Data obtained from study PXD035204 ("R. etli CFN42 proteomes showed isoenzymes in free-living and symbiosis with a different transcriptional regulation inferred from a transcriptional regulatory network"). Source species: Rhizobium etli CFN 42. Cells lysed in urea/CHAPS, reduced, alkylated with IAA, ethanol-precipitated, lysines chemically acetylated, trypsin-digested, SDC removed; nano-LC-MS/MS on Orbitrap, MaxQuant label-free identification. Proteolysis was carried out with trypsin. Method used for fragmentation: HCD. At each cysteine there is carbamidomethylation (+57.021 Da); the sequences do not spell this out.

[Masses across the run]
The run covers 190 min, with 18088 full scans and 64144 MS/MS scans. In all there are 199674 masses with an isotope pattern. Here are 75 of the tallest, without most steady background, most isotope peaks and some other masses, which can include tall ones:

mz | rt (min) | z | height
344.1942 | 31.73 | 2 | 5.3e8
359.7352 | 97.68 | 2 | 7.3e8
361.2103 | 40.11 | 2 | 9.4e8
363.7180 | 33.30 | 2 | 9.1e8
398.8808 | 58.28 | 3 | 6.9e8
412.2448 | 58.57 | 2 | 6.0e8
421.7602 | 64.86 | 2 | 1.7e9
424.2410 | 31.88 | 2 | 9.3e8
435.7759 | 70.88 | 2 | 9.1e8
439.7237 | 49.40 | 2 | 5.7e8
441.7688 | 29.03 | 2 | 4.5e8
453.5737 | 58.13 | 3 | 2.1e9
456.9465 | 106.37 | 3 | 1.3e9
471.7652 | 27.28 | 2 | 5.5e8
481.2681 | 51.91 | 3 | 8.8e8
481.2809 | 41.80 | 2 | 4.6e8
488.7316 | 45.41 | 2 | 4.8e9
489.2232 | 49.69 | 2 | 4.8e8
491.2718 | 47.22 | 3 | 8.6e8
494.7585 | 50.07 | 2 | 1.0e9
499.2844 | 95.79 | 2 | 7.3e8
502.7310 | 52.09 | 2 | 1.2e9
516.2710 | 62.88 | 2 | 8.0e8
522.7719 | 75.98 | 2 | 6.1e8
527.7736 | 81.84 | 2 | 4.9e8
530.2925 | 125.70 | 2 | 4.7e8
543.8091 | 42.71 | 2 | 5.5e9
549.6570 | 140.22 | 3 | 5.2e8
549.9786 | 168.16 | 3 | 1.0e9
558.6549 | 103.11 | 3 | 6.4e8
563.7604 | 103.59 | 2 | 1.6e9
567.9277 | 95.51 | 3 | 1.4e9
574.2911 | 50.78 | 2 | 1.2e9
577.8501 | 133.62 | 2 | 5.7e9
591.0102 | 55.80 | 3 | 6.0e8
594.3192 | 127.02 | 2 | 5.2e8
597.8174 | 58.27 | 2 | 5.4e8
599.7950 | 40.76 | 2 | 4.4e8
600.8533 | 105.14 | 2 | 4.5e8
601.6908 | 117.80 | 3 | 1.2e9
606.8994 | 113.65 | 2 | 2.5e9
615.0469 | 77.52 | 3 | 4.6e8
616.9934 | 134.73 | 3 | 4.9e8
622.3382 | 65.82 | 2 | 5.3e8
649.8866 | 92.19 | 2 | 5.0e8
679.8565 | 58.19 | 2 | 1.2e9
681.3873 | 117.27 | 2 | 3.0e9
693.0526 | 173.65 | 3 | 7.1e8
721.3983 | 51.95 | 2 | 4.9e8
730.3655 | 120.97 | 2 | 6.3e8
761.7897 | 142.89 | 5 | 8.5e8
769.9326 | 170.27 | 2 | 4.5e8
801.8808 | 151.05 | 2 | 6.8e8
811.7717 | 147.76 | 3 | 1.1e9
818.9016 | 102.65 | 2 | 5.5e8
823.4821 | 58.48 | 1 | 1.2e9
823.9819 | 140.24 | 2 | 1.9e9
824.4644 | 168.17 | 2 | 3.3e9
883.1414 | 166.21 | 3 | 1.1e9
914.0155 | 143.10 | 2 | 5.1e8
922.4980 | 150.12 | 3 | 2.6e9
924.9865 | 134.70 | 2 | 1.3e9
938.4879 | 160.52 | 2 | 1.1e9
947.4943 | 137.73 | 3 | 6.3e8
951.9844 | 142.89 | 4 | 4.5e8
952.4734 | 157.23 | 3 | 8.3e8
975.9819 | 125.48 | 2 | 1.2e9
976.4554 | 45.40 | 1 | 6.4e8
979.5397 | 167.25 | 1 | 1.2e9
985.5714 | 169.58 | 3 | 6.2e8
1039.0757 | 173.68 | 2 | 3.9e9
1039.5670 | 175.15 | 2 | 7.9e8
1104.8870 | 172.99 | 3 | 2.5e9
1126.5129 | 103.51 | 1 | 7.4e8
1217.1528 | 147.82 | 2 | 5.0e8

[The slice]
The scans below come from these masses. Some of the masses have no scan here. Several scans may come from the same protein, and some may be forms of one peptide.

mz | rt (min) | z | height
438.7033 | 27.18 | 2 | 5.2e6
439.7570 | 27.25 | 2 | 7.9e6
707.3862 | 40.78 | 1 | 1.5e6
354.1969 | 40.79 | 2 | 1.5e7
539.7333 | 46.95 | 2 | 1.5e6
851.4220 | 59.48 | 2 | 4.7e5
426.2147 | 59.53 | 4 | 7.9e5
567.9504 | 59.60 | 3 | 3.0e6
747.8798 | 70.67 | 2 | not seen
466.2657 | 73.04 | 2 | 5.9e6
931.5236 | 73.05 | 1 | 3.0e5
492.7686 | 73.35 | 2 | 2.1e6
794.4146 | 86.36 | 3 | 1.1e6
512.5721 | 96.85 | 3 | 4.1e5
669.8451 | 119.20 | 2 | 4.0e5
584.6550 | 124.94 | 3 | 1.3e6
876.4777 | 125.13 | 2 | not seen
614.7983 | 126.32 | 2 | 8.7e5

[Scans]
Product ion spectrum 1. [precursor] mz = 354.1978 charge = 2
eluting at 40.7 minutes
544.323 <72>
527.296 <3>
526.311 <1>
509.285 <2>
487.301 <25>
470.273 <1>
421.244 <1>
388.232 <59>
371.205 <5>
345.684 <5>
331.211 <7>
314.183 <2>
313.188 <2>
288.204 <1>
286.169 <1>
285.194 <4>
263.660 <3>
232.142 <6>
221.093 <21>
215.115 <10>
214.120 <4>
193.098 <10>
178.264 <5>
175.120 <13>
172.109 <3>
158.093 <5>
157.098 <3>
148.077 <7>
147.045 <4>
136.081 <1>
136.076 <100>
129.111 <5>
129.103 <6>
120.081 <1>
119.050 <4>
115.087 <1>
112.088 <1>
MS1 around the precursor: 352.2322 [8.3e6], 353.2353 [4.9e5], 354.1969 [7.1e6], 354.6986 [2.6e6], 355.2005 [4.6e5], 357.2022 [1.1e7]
Match: YGVGVGR
Est. probability: 0.99
From: Hypothetical conserved protein (RHE_CH01309, Q2KAM2)
Ions assigned: y1 (175.120), y2 (232.142), y3 (331.211), y4 (388.232), y5 (487.301), y6 (544.323), b2 (221.093), y1-NH3 (158.093), y2-NH3 (215.115), y3-NH3 (314.183), y4-NH3 (371.205), y5-NH3 (470.273), y6-NH3 (527.296), a2 (193.098), precursor-NH3(2+) (345.684), int. GV-CO (129.103), int. GV (157.098), int. GVG (214.120), int. GVGV (313.188), Imm-R-NH3 (112.088), Imm-Y (136.076)

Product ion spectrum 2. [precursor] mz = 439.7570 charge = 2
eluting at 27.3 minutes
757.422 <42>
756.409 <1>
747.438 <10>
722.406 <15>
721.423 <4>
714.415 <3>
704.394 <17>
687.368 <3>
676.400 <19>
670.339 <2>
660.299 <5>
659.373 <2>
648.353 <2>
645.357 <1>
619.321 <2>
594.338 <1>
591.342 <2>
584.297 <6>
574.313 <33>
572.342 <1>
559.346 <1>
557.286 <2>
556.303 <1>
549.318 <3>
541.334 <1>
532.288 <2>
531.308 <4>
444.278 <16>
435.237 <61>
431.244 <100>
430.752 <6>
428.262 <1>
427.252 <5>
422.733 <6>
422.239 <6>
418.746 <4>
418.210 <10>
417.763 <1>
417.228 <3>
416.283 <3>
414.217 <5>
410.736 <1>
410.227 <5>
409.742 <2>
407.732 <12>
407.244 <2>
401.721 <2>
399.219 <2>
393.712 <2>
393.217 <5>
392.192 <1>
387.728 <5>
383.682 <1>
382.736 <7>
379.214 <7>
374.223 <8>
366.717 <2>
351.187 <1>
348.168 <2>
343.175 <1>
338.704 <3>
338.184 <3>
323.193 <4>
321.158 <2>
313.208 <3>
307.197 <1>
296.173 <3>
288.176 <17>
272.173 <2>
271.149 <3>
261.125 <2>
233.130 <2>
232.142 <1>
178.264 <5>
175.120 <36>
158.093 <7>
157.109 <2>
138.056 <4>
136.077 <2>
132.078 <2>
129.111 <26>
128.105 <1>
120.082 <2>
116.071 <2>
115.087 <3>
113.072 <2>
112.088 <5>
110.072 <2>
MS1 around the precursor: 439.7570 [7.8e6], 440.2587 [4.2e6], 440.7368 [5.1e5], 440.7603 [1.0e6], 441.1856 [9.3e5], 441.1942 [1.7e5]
Match: none found

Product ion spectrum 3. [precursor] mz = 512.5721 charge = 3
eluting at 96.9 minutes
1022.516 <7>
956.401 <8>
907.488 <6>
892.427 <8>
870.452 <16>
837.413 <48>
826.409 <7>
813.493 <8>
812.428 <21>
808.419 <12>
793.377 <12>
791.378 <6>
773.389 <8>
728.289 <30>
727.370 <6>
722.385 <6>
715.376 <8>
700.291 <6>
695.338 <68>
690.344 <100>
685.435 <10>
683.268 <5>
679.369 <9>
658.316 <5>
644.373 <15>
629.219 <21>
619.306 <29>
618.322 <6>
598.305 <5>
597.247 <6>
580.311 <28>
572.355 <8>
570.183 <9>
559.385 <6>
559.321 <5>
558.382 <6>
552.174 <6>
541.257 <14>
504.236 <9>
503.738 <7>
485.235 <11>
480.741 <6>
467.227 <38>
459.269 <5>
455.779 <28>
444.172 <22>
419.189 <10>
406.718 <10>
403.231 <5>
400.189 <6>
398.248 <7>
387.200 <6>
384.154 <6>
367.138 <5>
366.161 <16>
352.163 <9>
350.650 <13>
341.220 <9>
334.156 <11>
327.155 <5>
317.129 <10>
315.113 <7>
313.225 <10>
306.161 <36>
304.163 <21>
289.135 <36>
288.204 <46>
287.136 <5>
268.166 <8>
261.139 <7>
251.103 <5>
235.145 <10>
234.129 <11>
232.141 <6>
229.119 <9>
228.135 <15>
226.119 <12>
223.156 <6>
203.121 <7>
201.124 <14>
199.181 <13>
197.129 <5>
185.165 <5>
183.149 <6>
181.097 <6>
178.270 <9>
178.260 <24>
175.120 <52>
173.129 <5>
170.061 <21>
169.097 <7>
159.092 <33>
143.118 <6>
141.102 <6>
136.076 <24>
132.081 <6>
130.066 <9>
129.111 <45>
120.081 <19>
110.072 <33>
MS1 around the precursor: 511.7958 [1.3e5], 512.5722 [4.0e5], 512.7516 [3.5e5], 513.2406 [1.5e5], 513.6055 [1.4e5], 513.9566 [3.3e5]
Match: MMNHDVIDLYER
Est. probability: 0.99
From: Hypothetical conserved protein (RHE_CH01309, Q2KAM2)
Ions assigned: y1 (175.120), y2 (304.163), y3 (467.227), y4 (580.311), y5 (695.338), y6 (808.419), y7 (907.488), y8 (1022.516), y9(3+) (387.200), b5 (629.219), b5(2+) (315.113), b6 (728.289), b8 (956.401), y2-NH3 (287.136), a6 (700.291), int. HDV (352.163), int. NHD (367.138), Imm-H (110.072), Imm-Y (136.076)

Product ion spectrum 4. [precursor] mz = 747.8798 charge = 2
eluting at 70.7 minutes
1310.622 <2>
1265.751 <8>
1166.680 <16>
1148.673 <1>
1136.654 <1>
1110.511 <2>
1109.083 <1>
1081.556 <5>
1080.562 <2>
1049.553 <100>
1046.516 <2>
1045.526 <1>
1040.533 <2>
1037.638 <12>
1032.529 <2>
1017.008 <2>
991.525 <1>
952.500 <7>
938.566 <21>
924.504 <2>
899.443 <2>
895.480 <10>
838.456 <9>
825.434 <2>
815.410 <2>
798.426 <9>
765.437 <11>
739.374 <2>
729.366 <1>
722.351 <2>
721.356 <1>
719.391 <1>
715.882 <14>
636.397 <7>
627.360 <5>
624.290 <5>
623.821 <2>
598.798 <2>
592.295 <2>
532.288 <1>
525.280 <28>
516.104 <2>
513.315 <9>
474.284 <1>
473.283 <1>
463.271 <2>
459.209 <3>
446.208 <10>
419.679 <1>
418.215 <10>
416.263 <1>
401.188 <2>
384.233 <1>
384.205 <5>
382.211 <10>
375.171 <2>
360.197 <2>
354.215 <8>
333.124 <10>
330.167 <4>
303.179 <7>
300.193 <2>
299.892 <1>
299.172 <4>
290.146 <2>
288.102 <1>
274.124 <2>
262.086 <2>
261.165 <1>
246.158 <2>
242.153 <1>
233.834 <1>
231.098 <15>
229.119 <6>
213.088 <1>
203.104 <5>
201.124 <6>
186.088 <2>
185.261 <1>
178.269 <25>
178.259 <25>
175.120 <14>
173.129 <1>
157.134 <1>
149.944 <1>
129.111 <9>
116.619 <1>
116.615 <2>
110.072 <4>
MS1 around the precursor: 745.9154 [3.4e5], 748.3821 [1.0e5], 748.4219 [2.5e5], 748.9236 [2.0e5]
Match: LAGGM[+15.9949]PGGPNNPLGAR
Est. probability: 0.99
From: Hypothetical conserved protein (RHE_CH01309, Q2KAM2)
Ions assigned: y1 (175.120), y2 (246.158), y3 (303.179), y4 (416.263), y5 (513.315), y6 (627.360), y8 (838.456), y9 (895.480), y10 (952.500), y11 (1049.553), y11(2+) (525.280), y12(2+) (598.798), y14 (1310.622), b3 (242.153), b4 (299.172), b5 (446.208), y11-NH3 (1032.529), b5-CH4SO (382.211), a2 (157.134), a5 (418.215), precursor-CH4SO(2+) (715.882), precursor-NH3(2+) (739.374), int. AGG (186.088), int. GGM[+15.9949] (262.086), int. AGGM[+15.9949] (333.124)

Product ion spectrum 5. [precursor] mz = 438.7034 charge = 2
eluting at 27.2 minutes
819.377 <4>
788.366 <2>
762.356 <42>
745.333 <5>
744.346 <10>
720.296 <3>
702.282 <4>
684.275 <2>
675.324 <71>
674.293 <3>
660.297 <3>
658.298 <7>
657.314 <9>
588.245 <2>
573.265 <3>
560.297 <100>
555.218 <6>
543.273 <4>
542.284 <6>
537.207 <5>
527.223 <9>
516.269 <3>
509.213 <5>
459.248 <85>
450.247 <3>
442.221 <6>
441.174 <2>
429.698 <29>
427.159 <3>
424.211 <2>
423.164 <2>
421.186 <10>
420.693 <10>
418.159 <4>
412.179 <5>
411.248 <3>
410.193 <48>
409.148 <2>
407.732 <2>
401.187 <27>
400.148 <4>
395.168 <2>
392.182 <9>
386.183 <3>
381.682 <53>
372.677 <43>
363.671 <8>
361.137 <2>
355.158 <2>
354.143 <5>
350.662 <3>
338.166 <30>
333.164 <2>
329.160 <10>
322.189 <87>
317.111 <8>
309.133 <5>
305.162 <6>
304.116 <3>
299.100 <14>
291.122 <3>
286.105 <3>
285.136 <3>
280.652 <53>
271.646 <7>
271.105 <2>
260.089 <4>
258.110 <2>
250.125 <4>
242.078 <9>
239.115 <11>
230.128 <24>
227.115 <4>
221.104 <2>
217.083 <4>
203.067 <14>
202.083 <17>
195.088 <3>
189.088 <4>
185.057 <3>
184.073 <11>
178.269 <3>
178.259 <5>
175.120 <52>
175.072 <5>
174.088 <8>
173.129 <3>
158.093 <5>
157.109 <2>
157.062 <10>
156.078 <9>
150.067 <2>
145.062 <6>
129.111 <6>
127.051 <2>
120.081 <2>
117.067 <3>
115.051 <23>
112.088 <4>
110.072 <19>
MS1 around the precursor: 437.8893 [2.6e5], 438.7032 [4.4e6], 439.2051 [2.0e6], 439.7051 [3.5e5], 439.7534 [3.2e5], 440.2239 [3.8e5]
Match: GGSDTHFR
Est. probability: 0.99
From: Hypothetical conserved protein (RHE_CH01309, Q2KAM2)
Ions assigned: y1 (175.120), y2 (322.189), y3 (459.248), y4 (560.297), y4(2+) (280.652), y5 (675.324), y5(2+) (338.166), y6 (762.356), y6(2+) (381.682), y7 (819.377), y7(2+) (410.193), b2 (115.051), b3 (202.083), b4 (317.111), b5 (418.159), b6 (555.218), b7 (702.282), y1-H2O (157.109), y1-NH3 (158.093), y2-NH3 (305.162), y3-NH3 (442.221), y4-H2O (542.284), y4-NH3 (543.273), y4-H2O(2+) (271.646), y5-H2O (657.314), y5-NH3 (658.298), y5-H2O(2+) (329.160), y6-H2O (744.346), y6-NH3 (745.333), y6-H2O(2+) (372.677), y7-H2O(2+) (401.187), b3-H2O (184.073), b4-H2O (299.100), b5-H2O (400.148), b6-H2O (537.207), b7-H2O (684.275), a3 (174.088), a6 (527.223), a7 (674.293), precursor-H2O(2+) (429.698), int. GS-CO (117.067), int. GS-H2O (127.051), int. GS (145.062), int. SD-CO (175.072), int. SD-H2O (185.057), int. DT-CO (189.088), int. SD (203.067), int. DT (217.083), int. TH-H2O (221.104), int. TH (239.115), int. GSD-H2O (242.078), int. GSD (260.089), int. HF (285.136), int. SDT-H2O (286.105), int. SDT (304.116), int. DTH (354.143), int. GSDT (361.137), int. THF (386.183), int. SDTH (441.174), Imm-H (110.072), Imm-R-NH3 (112.088), Imm-F (120.081)

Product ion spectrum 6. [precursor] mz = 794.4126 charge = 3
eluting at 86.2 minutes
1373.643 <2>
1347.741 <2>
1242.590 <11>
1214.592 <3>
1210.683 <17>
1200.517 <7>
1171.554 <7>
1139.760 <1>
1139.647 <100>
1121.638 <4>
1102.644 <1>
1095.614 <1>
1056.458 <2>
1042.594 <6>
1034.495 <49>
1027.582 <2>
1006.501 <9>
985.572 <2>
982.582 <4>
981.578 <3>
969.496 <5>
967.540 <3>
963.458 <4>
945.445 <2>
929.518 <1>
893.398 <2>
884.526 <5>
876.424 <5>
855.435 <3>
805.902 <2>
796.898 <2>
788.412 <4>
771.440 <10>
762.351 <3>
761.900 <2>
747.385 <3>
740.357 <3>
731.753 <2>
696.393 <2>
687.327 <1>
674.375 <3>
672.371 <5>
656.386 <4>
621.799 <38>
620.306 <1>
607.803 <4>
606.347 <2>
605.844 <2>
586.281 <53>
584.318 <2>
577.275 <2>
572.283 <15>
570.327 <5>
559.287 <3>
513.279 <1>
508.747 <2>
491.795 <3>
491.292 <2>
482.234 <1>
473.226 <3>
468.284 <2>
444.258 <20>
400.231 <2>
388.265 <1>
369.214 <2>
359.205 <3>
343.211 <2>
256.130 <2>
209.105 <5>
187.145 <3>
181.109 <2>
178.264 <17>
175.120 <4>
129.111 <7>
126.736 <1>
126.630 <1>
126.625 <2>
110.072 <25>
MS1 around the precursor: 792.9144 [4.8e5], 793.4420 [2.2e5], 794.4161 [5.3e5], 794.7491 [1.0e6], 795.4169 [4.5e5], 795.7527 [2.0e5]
Match: RQEVAYESAHAPGTIVIDTPAR
Est. probability: 0.99
From: Hypothetical conserved protein (RHE_CH01309, Q2KAM2)
Ions assigned: y1 (175.120), y3 (343.211), y4 (444.258), y5 (559.287), y6 (672.371), y7 (771.440), y8 (884.526), y9 (985.572), y10 (1042.594), y11 (1139.647), y11(2+) (570.327), y12 (1210.683), y12(2+) (605.844), y13 (1347.741), y13(2+) (674.375), b4 (513.279), b5 (584.318), b6 (747.385), b7 (876.424), b8 (963.458), b8(2+) (482.234), b9 (1034.495), b10 (1171.554), b10(2+) (586.281), b11 (1242.590), b11(2+) (621.799), b15(2+) (805.902), b16(2+) (855.435), b18(2+) (969.496), y11-H2O (1121.638), b8-H2O (945.445), b8-H2O(2+) (473.226), b9-H2O(2+) (508.747), b10-H2O(2+) (577.275), b14-H2O(2+) (740.357), b15-H2O(2+) (796.898), a9 (1006.501), a11 (1214.592), precursor-H2O(3+) (788.412), int. AH-CO (181.109), int. AH (209.105), int. PGT (256.130), int. PGTI (369.214), int. PGTIV (468.284), Imm-H (110.072), y12(2+)+i (606.347)

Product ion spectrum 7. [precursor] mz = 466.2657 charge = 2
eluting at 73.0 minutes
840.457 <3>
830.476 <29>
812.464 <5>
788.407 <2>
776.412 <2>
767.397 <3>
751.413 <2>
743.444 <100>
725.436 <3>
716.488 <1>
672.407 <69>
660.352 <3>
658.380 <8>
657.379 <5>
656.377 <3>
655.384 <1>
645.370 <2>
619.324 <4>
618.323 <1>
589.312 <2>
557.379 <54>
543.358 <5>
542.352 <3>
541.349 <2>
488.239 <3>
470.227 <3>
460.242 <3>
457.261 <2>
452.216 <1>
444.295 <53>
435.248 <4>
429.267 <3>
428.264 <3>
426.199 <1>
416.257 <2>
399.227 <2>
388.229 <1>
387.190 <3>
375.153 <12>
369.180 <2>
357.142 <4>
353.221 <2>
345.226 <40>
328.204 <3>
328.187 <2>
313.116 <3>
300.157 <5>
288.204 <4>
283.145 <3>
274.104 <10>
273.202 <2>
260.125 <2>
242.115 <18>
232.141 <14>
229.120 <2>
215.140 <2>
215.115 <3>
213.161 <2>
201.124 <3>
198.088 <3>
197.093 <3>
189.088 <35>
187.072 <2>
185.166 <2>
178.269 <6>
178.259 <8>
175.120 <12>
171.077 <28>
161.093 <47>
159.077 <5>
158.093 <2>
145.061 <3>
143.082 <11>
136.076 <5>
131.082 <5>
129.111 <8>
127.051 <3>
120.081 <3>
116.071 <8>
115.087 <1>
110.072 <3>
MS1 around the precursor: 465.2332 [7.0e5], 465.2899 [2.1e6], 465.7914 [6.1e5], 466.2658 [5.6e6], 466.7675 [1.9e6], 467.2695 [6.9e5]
Match: TSADLVLGR
Est. probability: 0.99
From: Uncharacterized protein (GGE46_005880, A0A7W6VH92)
Ions assigned: y1 (175.120), y2 (232.141), y3 (345.226), y4 (444.295), y5 (557.379), y6 (672.407), y7 (743.444), y8 (830.476), b2 (189.088), b3 (260.125), b4 (375.153), b5 (488.239), y1-NH3 (158.093), y2-NH3 (215.115), y6-NH3 (655.384), y7-H2O (725.436), y8-H2O (812.464), b2-H2O (171.077), b3-H2O (242.115), b4-H2O (357.142), b5-H2O (470.227), a2 (161.093), a5 (460.242), precursor-H2O(2+) (457.261), int. SA-CO (131.082), int. SA (159.077), int. LV-CO (185.166), int. AD (187.072), int. DL-CO (201.124), int. LV (213.161), int. DL (229.120), int. SAD (274.104), int. ADL (300.157), int. DLV (328.187), int. SADL (387.190), int. ADLV (399.227)

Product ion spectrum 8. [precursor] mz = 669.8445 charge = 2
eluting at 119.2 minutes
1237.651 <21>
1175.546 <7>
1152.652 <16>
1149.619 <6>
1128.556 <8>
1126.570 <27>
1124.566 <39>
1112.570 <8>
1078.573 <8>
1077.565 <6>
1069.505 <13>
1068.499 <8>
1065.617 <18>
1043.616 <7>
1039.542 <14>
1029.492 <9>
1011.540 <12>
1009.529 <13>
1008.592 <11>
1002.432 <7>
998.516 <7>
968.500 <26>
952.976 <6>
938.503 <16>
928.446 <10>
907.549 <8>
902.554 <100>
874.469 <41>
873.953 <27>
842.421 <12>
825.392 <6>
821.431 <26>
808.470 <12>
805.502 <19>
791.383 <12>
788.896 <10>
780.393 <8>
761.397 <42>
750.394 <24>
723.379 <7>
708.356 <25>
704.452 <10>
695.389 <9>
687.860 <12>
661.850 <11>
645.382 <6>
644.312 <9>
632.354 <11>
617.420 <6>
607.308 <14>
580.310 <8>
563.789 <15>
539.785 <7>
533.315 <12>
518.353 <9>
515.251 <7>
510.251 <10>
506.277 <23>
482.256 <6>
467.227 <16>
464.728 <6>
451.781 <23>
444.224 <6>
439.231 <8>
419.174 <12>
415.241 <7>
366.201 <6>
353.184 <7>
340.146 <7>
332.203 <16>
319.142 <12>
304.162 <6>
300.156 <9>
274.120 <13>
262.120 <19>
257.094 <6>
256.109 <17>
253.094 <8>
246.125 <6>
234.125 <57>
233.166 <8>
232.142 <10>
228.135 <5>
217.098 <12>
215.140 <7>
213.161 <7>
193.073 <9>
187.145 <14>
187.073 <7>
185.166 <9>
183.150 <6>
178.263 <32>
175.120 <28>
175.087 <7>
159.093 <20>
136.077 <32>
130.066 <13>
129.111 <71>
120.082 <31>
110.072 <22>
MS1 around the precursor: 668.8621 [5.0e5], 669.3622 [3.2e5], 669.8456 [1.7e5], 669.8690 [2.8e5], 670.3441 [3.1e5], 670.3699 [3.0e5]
Match: EGLAFAGNAYIGR
Est. probability: 0.85
From: Hypothetical conserved protein (RHE_CH01309, Q2KAM2)
Ions assigned: y1 (175.120), y2 (232.142), y7 (750.394), y8 (821.431), y9 (968.500), y10 (1039.542), b2 (187.073), b3 (300.156), b4-H2O (353.184), Imm-F (120.082), Imm-Y (136.077)

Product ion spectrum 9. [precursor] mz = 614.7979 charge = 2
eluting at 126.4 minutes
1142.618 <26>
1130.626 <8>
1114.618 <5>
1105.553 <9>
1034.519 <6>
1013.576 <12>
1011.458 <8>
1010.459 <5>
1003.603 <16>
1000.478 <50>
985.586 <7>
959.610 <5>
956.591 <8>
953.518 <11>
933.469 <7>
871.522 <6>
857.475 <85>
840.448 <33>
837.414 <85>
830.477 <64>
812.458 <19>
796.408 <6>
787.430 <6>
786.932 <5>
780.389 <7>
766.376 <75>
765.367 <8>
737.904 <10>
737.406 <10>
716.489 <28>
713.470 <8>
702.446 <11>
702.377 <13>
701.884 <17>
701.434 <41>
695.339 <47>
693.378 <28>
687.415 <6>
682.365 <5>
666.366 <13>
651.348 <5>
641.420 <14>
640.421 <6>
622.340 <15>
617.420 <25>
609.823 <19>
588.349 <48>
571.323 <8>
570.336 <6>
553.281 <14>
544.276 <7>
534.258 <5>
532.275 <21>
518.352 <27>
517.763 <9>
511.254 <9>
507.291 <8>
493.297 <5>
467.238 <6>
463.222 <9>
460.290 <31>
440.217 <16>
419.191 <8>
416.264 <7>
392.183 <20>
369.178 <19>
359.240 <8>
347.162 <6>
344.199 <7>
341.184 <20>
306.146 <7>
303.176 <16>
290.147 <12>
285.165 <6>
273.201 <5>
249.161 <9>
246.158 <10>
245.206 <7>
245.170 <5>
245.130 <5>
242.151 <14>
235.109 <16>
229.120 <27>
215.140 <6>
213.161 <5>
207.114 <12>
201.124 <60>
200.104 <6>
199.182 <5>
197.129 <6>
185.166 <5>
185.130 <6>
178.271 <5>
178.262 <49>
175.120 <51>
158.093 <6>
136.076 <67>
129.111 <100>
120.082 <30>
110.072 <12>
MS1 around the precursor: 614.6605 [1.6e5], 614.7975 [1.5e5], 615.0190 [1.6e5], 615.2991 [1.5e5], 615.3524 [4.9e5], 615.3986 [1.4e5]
Match: DLYAAYLEDR
Est. probability: 0.99
From: Hypothetical conserved protein (RHE_CH01199, Q2KAY2)
Ions assigned: y1 (175.120), y2 (290.147), y3 (419.191), y4 (532.275), y5 (695.339), y6 (766.376), y7 (837.414), y8 (1000.478), b2 (229.120), b3 (392.183), b4 (463.222), b5 (534.258), y1-NH3 (158.093), a2 (201.124), int. YAA (306.146), Imm-Y (136.076)

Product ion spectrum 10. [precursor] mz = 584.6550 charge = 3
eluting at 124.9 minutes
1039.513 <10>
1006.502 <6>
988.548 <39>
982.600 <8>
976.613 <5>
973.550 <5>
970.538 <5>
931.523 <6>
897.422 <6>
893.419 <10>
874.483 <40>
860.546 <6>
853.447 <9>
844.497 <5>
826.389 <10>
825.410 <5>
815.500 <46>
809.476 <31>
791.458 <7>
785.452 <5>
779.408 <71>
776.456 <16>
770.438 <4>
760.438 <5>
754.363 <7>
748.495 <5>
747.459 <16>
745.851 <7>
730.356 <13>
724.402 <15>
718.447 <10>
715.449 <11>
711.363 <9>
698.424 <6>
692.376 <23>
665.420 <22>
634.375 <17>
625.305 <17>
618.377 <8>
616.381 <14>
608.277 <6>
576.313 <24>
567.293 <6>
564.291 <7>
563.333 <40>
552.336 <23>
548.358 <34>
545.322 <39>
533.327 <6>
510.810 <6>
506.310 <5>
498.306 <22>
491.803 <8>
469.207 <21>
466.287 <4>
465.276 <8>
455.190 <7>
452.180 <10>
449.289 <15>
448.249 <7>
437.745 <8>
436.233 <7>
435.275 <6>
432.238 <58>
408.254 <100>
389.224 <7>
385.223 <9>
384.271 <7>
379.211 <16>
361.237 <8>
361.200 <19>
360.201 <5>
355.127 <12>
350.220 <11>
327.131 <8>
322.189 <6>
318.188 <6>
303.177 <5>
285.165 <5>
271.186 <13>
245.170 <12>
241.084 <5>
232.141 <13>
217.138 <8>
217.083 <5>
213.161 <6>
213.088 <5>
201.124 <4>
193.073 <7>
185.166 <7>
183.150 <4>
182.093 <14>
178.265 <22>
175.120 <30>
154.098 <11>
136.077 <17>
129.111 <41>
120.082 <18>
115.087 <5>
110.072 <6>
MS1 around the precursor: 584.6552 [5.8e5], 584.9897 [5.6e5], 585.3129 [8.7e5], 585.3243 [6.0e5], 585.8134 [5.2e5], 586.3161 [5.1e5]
Match: VLHVVPDNVSEGALFR
Est. probability: 0.99
From: Metal-dependent hydrolase protein (RHE_PE00433, Q2JZW5)
Ions assigned: y1 (175.120), y2 (322.189), y3 (435.275), y4 (506.310), y5 (563.333), y6 (692.376), y7 (779.408), b2 (213.161), b3 (350.220), b4 (449.289), b5 (548.358), b7 (760.438), b8 (874.483), b8(2+) (437.745), b9 (973.550), a2 (185.166), int. PDN (327.131), int. GALF (389.224), Imm-H (110.072), Imm-F (120.082)

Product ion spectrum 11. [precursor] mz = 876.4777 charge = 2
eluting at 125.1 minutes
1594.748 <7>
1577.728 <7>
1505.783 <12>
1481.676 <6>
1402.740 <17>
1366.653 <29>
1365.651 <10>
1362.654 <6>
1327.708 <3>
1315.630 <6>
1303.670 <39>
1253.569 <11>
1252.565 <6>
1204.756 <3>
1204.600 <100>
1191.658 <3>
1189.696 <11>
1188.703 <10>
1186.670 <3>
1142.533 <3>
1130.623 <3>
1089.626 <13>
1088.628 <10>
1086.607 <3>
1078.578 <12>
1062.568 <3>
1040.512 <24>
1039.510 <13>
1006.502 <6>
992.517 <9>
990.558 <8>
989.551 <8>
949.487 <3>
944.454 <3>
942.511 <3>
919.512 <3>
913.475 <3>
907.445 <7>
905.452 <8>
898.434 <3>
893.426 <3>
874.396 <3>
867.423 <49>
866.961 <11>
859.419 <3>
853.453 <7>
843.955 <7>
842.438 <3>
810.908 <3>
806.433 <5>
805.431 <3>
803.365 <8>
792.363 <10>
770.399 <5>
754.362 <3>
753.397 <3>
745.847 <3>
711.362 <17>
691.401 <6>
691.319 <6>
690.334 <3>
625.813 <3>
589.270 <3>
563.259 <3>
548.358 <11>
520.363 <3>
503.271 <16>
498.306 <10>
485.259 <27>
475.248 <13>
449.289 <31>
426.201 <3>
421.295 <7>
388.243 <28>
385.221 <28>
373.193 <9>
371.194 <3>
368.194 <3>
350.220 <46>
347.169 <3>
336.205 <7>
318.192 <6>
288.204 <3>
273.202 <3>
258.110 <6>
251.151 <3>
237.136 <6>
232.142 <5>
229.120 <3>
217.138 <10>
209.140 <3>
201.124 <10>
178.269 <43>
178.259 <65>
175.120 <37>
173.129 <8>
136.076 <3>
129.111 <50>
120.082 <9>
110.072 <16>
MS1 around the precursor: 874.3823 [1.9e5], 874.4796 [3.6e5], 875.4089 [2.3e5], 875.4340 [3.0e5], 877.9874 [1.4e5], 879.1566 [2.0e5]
Same neutral mass as scan 10, in a different charge state and at about the same time. Shared peaks include that scan's b3, b4, b5 and y1.
Match: VLHVVPDNVSEGALFR
Est. probability: 0.90
From: Metal-dependent hydrolase protein (RHE_PE00433, Q2JZW5)
Ions assigned: y1 (175.120), y9 (992.517), y11 (1204.600), y12 (1303.670), y13 (1402.740), y14(2+) (770.399), b3 (350.220), b4 (449.289), b5 (548.358), a4 (421.295), a5 (520.363), int. EGA (258.110), int. HVV (336.205), int. EGAL (371.194), int. VPDN (426.201), Imm-H (110.072), Imm-F (120.082)
Likely co-fragmented peptide: RIDLPEEADFQFNR, 2+, precursor 875.44. Ions: b3 (385.221), b4 (498.306), y5 (711.362), b9 (1039.510), y10 (1252.565), y11 (1365.651)

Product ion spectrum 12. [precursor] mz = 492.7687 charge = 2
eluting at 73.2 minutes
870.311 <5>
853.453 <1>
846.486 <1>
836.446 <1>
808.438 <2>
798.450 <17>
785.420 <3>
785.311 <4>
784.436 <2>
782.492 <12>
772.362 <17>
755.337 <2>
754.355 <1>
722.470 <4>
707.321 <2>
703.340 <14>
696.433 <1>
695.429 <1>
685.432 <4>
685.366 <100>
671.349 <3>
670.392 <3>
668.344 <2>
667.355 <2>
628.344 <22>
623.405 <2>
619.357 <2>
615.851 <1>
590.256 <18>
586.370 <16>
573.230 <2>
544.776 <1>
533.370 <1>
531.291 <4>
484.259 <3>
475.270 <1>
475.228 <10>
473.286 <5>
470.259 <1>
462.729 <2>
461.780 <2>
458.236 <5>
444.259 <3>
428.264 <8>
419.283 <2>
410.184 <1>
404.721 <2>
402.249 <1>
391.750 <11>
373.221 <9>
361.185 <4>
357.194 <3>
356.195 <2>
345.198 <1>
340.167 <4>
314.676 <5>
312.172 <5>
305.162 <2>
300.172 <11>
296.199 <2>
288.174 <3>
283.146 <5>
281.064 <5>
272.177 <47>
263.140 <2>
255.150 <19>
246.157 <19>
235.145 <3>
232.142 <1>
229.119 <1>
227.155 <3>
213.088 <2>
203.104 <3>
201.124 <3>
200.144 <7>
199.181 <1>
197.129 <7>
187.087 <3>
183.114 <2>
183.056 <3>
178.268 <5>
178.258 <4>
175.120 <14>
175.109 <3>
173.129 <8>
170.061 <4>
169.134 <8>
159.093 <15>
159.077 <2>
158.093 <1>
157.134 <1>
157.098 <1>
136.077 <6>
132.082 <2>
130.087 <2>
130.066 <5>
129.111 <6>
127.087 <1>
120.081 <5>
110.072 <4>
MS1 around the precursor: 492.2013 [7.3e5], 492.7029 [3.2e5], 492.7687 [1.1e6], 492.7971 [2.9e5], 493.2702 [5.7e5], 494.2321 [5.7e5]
Match: WLGPSAPTR
Est. probability: 0.99
From: Permease protein (RHE_CH02189, Q2K866)
Ions assigned: y1 (175.120), y3 (373.221), y4 (444.259), y5 (531.291), y6 (628.344), y6(2+) (314.676), y7 (685.366), y8 (798.450), b2 (300.172), b3 (357.194), y1-NH3 (158.093), y3-NH3 (356.195), y7-H2O (667.355), y7-NH3 (668.344), a2 (272.177), precursor-NH3(2+) (484.259), int. SA (159.077), Imm-W (159.093)

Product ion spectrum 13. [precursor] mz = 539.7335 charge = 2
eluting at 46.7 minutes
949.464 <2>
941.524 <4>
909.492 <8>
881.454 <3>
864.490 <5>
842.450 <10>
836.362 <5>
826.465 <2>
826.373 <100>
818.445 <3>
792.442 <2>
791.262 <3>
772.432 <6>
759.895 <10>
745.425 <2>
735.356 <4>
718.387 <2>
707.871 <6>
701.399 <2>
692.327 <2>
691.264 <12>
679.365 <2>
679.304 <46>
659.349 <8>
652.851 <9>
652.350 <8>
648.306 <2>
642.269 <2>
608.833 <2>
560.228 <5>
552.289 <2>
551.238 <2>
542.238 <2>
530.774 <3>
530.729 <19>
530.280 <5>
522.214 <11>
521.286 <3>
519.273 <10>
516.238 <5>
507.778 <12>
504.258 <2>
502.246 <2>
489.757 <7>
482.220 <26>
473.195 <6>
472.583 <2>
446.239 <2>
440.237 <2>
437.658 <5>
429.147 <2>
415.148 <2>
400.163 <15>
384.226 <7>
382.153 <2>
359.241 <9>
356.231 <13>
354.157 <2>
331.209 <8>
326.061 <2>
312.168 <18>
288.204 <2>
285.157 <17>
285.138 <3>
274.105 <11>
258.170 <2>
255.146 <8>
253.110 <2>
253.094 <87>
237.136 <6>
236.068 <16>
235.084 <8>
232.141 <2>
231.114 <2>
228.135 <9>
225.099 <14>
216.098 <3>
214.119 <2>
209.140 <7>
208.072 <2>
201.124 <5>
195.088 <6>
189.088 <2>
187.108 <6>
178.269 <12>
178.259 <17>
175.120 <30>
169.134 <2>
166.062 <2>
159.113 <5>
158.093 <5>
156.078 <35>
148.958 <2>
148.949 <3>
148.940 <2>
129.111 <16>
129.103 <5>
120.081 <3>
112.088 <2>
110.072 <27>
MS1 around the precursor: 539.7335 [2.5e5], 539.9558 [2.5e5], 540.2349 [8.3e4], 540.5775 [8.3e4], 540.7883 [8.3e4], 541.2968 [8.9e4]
Match: DHFCCALR
Est. probability: 0.99
From: Uncharacterized protein (GGE46_005880, A0A7W6VH92)
Ions assigned: y1 (175.120), y2 (288.204), y3 (359.241), y4 (519.273), y5 (679.304), y6 (826.373), y7(2+) (482.220), b2 (253.094), b3 (400.163), b6 (791.262), y1-NH3 (158.093), y4-NH3 (502.246), b2-H2O (235.084), b3-H2O (382.153), a2 (225.099), precursor-H2O(2+) (530.729), int. HF (285.138), Imm-H (110.072), Imm-R-NH3 (112.088), Imm-F (120.081)

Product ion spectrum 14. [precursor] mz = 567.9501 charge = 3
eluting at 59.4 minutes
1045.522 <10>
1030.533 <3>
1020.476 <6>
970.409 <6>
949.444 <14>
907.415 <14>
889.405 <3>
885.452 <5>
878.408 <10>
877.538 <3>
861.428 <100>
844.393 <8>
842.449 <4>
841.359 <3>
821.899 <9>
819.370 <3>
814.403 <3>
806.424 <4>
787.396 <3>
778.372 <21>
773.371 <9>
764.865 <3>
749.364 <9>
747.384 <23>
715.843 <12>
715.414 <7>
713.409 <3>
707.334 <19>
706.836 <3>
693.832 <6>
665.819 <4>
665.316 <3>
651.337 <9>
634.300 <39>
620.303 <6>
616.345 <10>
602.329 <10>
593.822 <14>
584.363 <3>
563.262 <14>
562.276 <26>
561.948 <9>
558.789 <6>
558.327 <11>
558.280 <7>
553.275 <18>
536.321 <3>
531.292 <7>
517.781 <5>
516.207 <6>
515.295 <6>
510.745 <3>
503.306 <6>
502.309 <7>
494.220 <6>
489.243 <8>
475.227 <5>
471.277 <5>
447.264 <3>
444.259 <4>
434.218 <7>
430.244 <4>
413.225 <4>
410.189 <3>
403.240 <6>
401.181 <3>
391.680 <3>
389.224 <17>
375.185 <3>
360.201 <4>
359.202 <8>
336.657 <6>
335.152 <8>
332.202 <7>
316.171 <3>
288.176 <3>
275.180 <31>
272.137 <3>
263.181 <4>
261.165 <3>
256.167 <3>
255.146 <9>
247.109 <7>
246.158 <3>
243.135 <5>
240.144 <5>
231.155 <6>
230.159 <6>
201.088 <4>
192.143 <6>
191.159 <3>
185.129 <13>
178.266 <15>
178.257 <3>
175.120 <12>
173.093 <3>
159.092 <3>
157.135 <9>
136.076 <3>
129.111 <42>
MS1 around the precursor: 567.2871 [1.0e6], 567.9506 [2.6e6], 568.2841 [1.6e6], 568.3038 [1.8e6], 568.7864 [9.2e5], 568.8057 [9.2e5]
Match: RDEDRWEVTAATPR
Est. probability: 0.99
From: Uncharacterized protein (GGE46_005880, A0A7W6VH92)
Ions assigned: y1 (175.120), y4 (444.259), y5 (515.295), y6 (616.345), y7 (715.414), y9 (1030.533), y10(2+) (593.822), y11(2+) (651.337), y13(2+) (773.371), b2 (272.137), b3 (401.181), b4 (516.207), b5(2+) (336.657), b7(2+) (494.220), b11(2+) (665.316), b12(2+) (715.843), y2-NH3 (255.146), y13-NH3(2+) (764.865), b6-NH3 (841.359), b7-NH3 (970.409), b12-H2O(2+) (706.836), precursor-H2O(3+) (561.948), precursor-NH3(3+) (562.276), Imm-W (159.092), b11(2+)+i (665.819)

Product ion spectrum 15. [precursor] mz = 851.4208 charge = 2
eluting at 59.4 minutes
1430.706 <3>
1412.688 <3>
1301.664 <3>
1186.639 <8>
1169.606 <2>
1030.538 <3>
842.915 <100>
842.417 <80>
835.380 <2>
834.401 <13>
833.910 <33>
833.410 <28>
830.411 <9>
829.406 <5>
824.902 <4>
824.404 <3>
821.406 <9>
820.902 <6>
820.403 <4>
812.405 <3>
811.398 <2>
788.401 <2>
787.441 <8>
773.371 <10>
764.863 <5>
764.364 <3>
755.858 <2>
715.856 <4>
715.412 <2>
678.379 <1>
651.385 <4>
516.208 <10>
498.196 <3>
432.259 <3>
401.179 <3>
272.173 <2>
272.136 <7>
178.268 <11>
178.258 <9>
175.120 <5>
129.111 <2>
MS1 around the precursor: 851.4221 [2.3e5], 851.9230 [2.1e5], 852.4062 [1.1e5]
The same neutral mass as scan 14, in a different charge state and at about the same time. Recurring here: that scan's b2, b3, b4, y1, y7, y9 and y13(2+).
Match: RDEDRWEVTAATPR
Est. probability: 0.99
From: Uncharacterized protein (GGE46_005880, A0A7W6VH92)
Ions assigned: y1 (175.120), y2 (272.173), y7 (715.412), y9 (1030.538), y10 (1186.639), y11 (1301.664), y12 (1430.706), y12(2+) (715.856), y13(2+) (773.371), b2 (272.136), b3 (401.179), b4 (516.208), b13(2+) (764.364), y10-NH3 (1169.606), y12-H2O (1412.688), y13-NH3(2+) (764.863), b4-H2O (498.196), b13-NH3(2+) (755.858), precursor-H2O(2+) (842.417), precursor-NH3(2+) (842.915)

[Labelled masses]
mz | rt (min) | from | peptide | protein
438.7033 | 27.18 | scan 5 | GGSDTHFR | Hypothetical conserved protein (Q2KAM2)
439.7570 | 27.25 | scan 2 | unknown | -
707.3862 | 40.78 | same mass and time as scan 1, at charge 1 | YGVGVGR | Hypothetical conserved protein (Q2KAM2)
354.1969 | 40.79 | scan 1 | YGVGVGR | Hypothetical conserved protein (Q2KAM2)
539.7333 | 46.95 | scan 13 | DHFCCALR | Uncharacterized protein (A0A7W6VH92)
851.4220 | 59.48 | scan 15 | RDEDRWEVTAATPR | Uncharacterized protein (A0A7W6VH92)
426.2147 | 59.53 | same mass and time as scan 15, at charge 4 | RDEDRWEVTAATPR | Uncharacterized protein (A0A7W6VH92)
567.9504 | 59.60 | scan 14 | RDEDRWEVTAATPR | Uncharacterized protein (A0A7W6VH92)
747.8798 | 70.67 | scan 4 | LAGGM[+15.9949]PGGPNNPLGAR | Hypothetical conserved protein (Q2KAM2)
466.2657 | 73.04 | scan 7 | TSADLVLGR | Uncharacterized protein (A0A7W6VH92)
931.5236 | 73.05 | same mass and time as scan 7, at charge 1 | TSADLVLGR | Uncharacterized protein (A0A7W6VH92)
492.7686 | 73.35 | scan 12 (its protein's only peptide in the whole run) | WLGPSAPTR | Permease protein (Q2K866) (rests on one peptide)
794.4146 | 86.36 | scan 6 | RQEVAYESAHAPGTIVIDTPAR | Hypothetical conserved protein (Q2KAM2)
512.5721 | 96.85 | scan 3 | MMNHDVIDLYER | Hypothetical conserved protein (Q2KAM2)
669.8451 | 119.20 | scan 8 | EGLAFAGNAYIGR | Hypothetical conserved protein (Q2KAM2)
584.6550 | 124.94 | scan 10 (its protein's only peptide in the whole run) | VLHVVPDNVSEGALFR | Metal-dependent hydrolase protein (Q2JZW5) (rests on one peptide)
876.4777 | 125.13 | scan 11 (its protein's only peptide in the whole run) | VLHVVPDNVSEGALFR | Metal-dependent hydrolase protein (Q2JZW5) (rests on one peptide)
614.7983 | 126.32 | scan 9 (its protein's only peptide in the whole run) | DLYAAYLEDR | Hypothetical conserved protein (Q2KAY2) (rests on one peptide)

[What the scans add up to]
- Scans 1, 3, 4, 5, 6 and 8: 6 peptides of Hypothetical conserved protein (RHE_CH01309, Q2KAM2). These scans cover residues 54-75, 89-108, 131-146, 153-160 and 181-192 of its 204 residues.
- Scans 7, 13, 14 and 15: 3 peptides of Uncharacterized protein (GGE46_005880, A0A7W6VH92). These scans cover residues 24-46 and 53-60 of its 99 residues.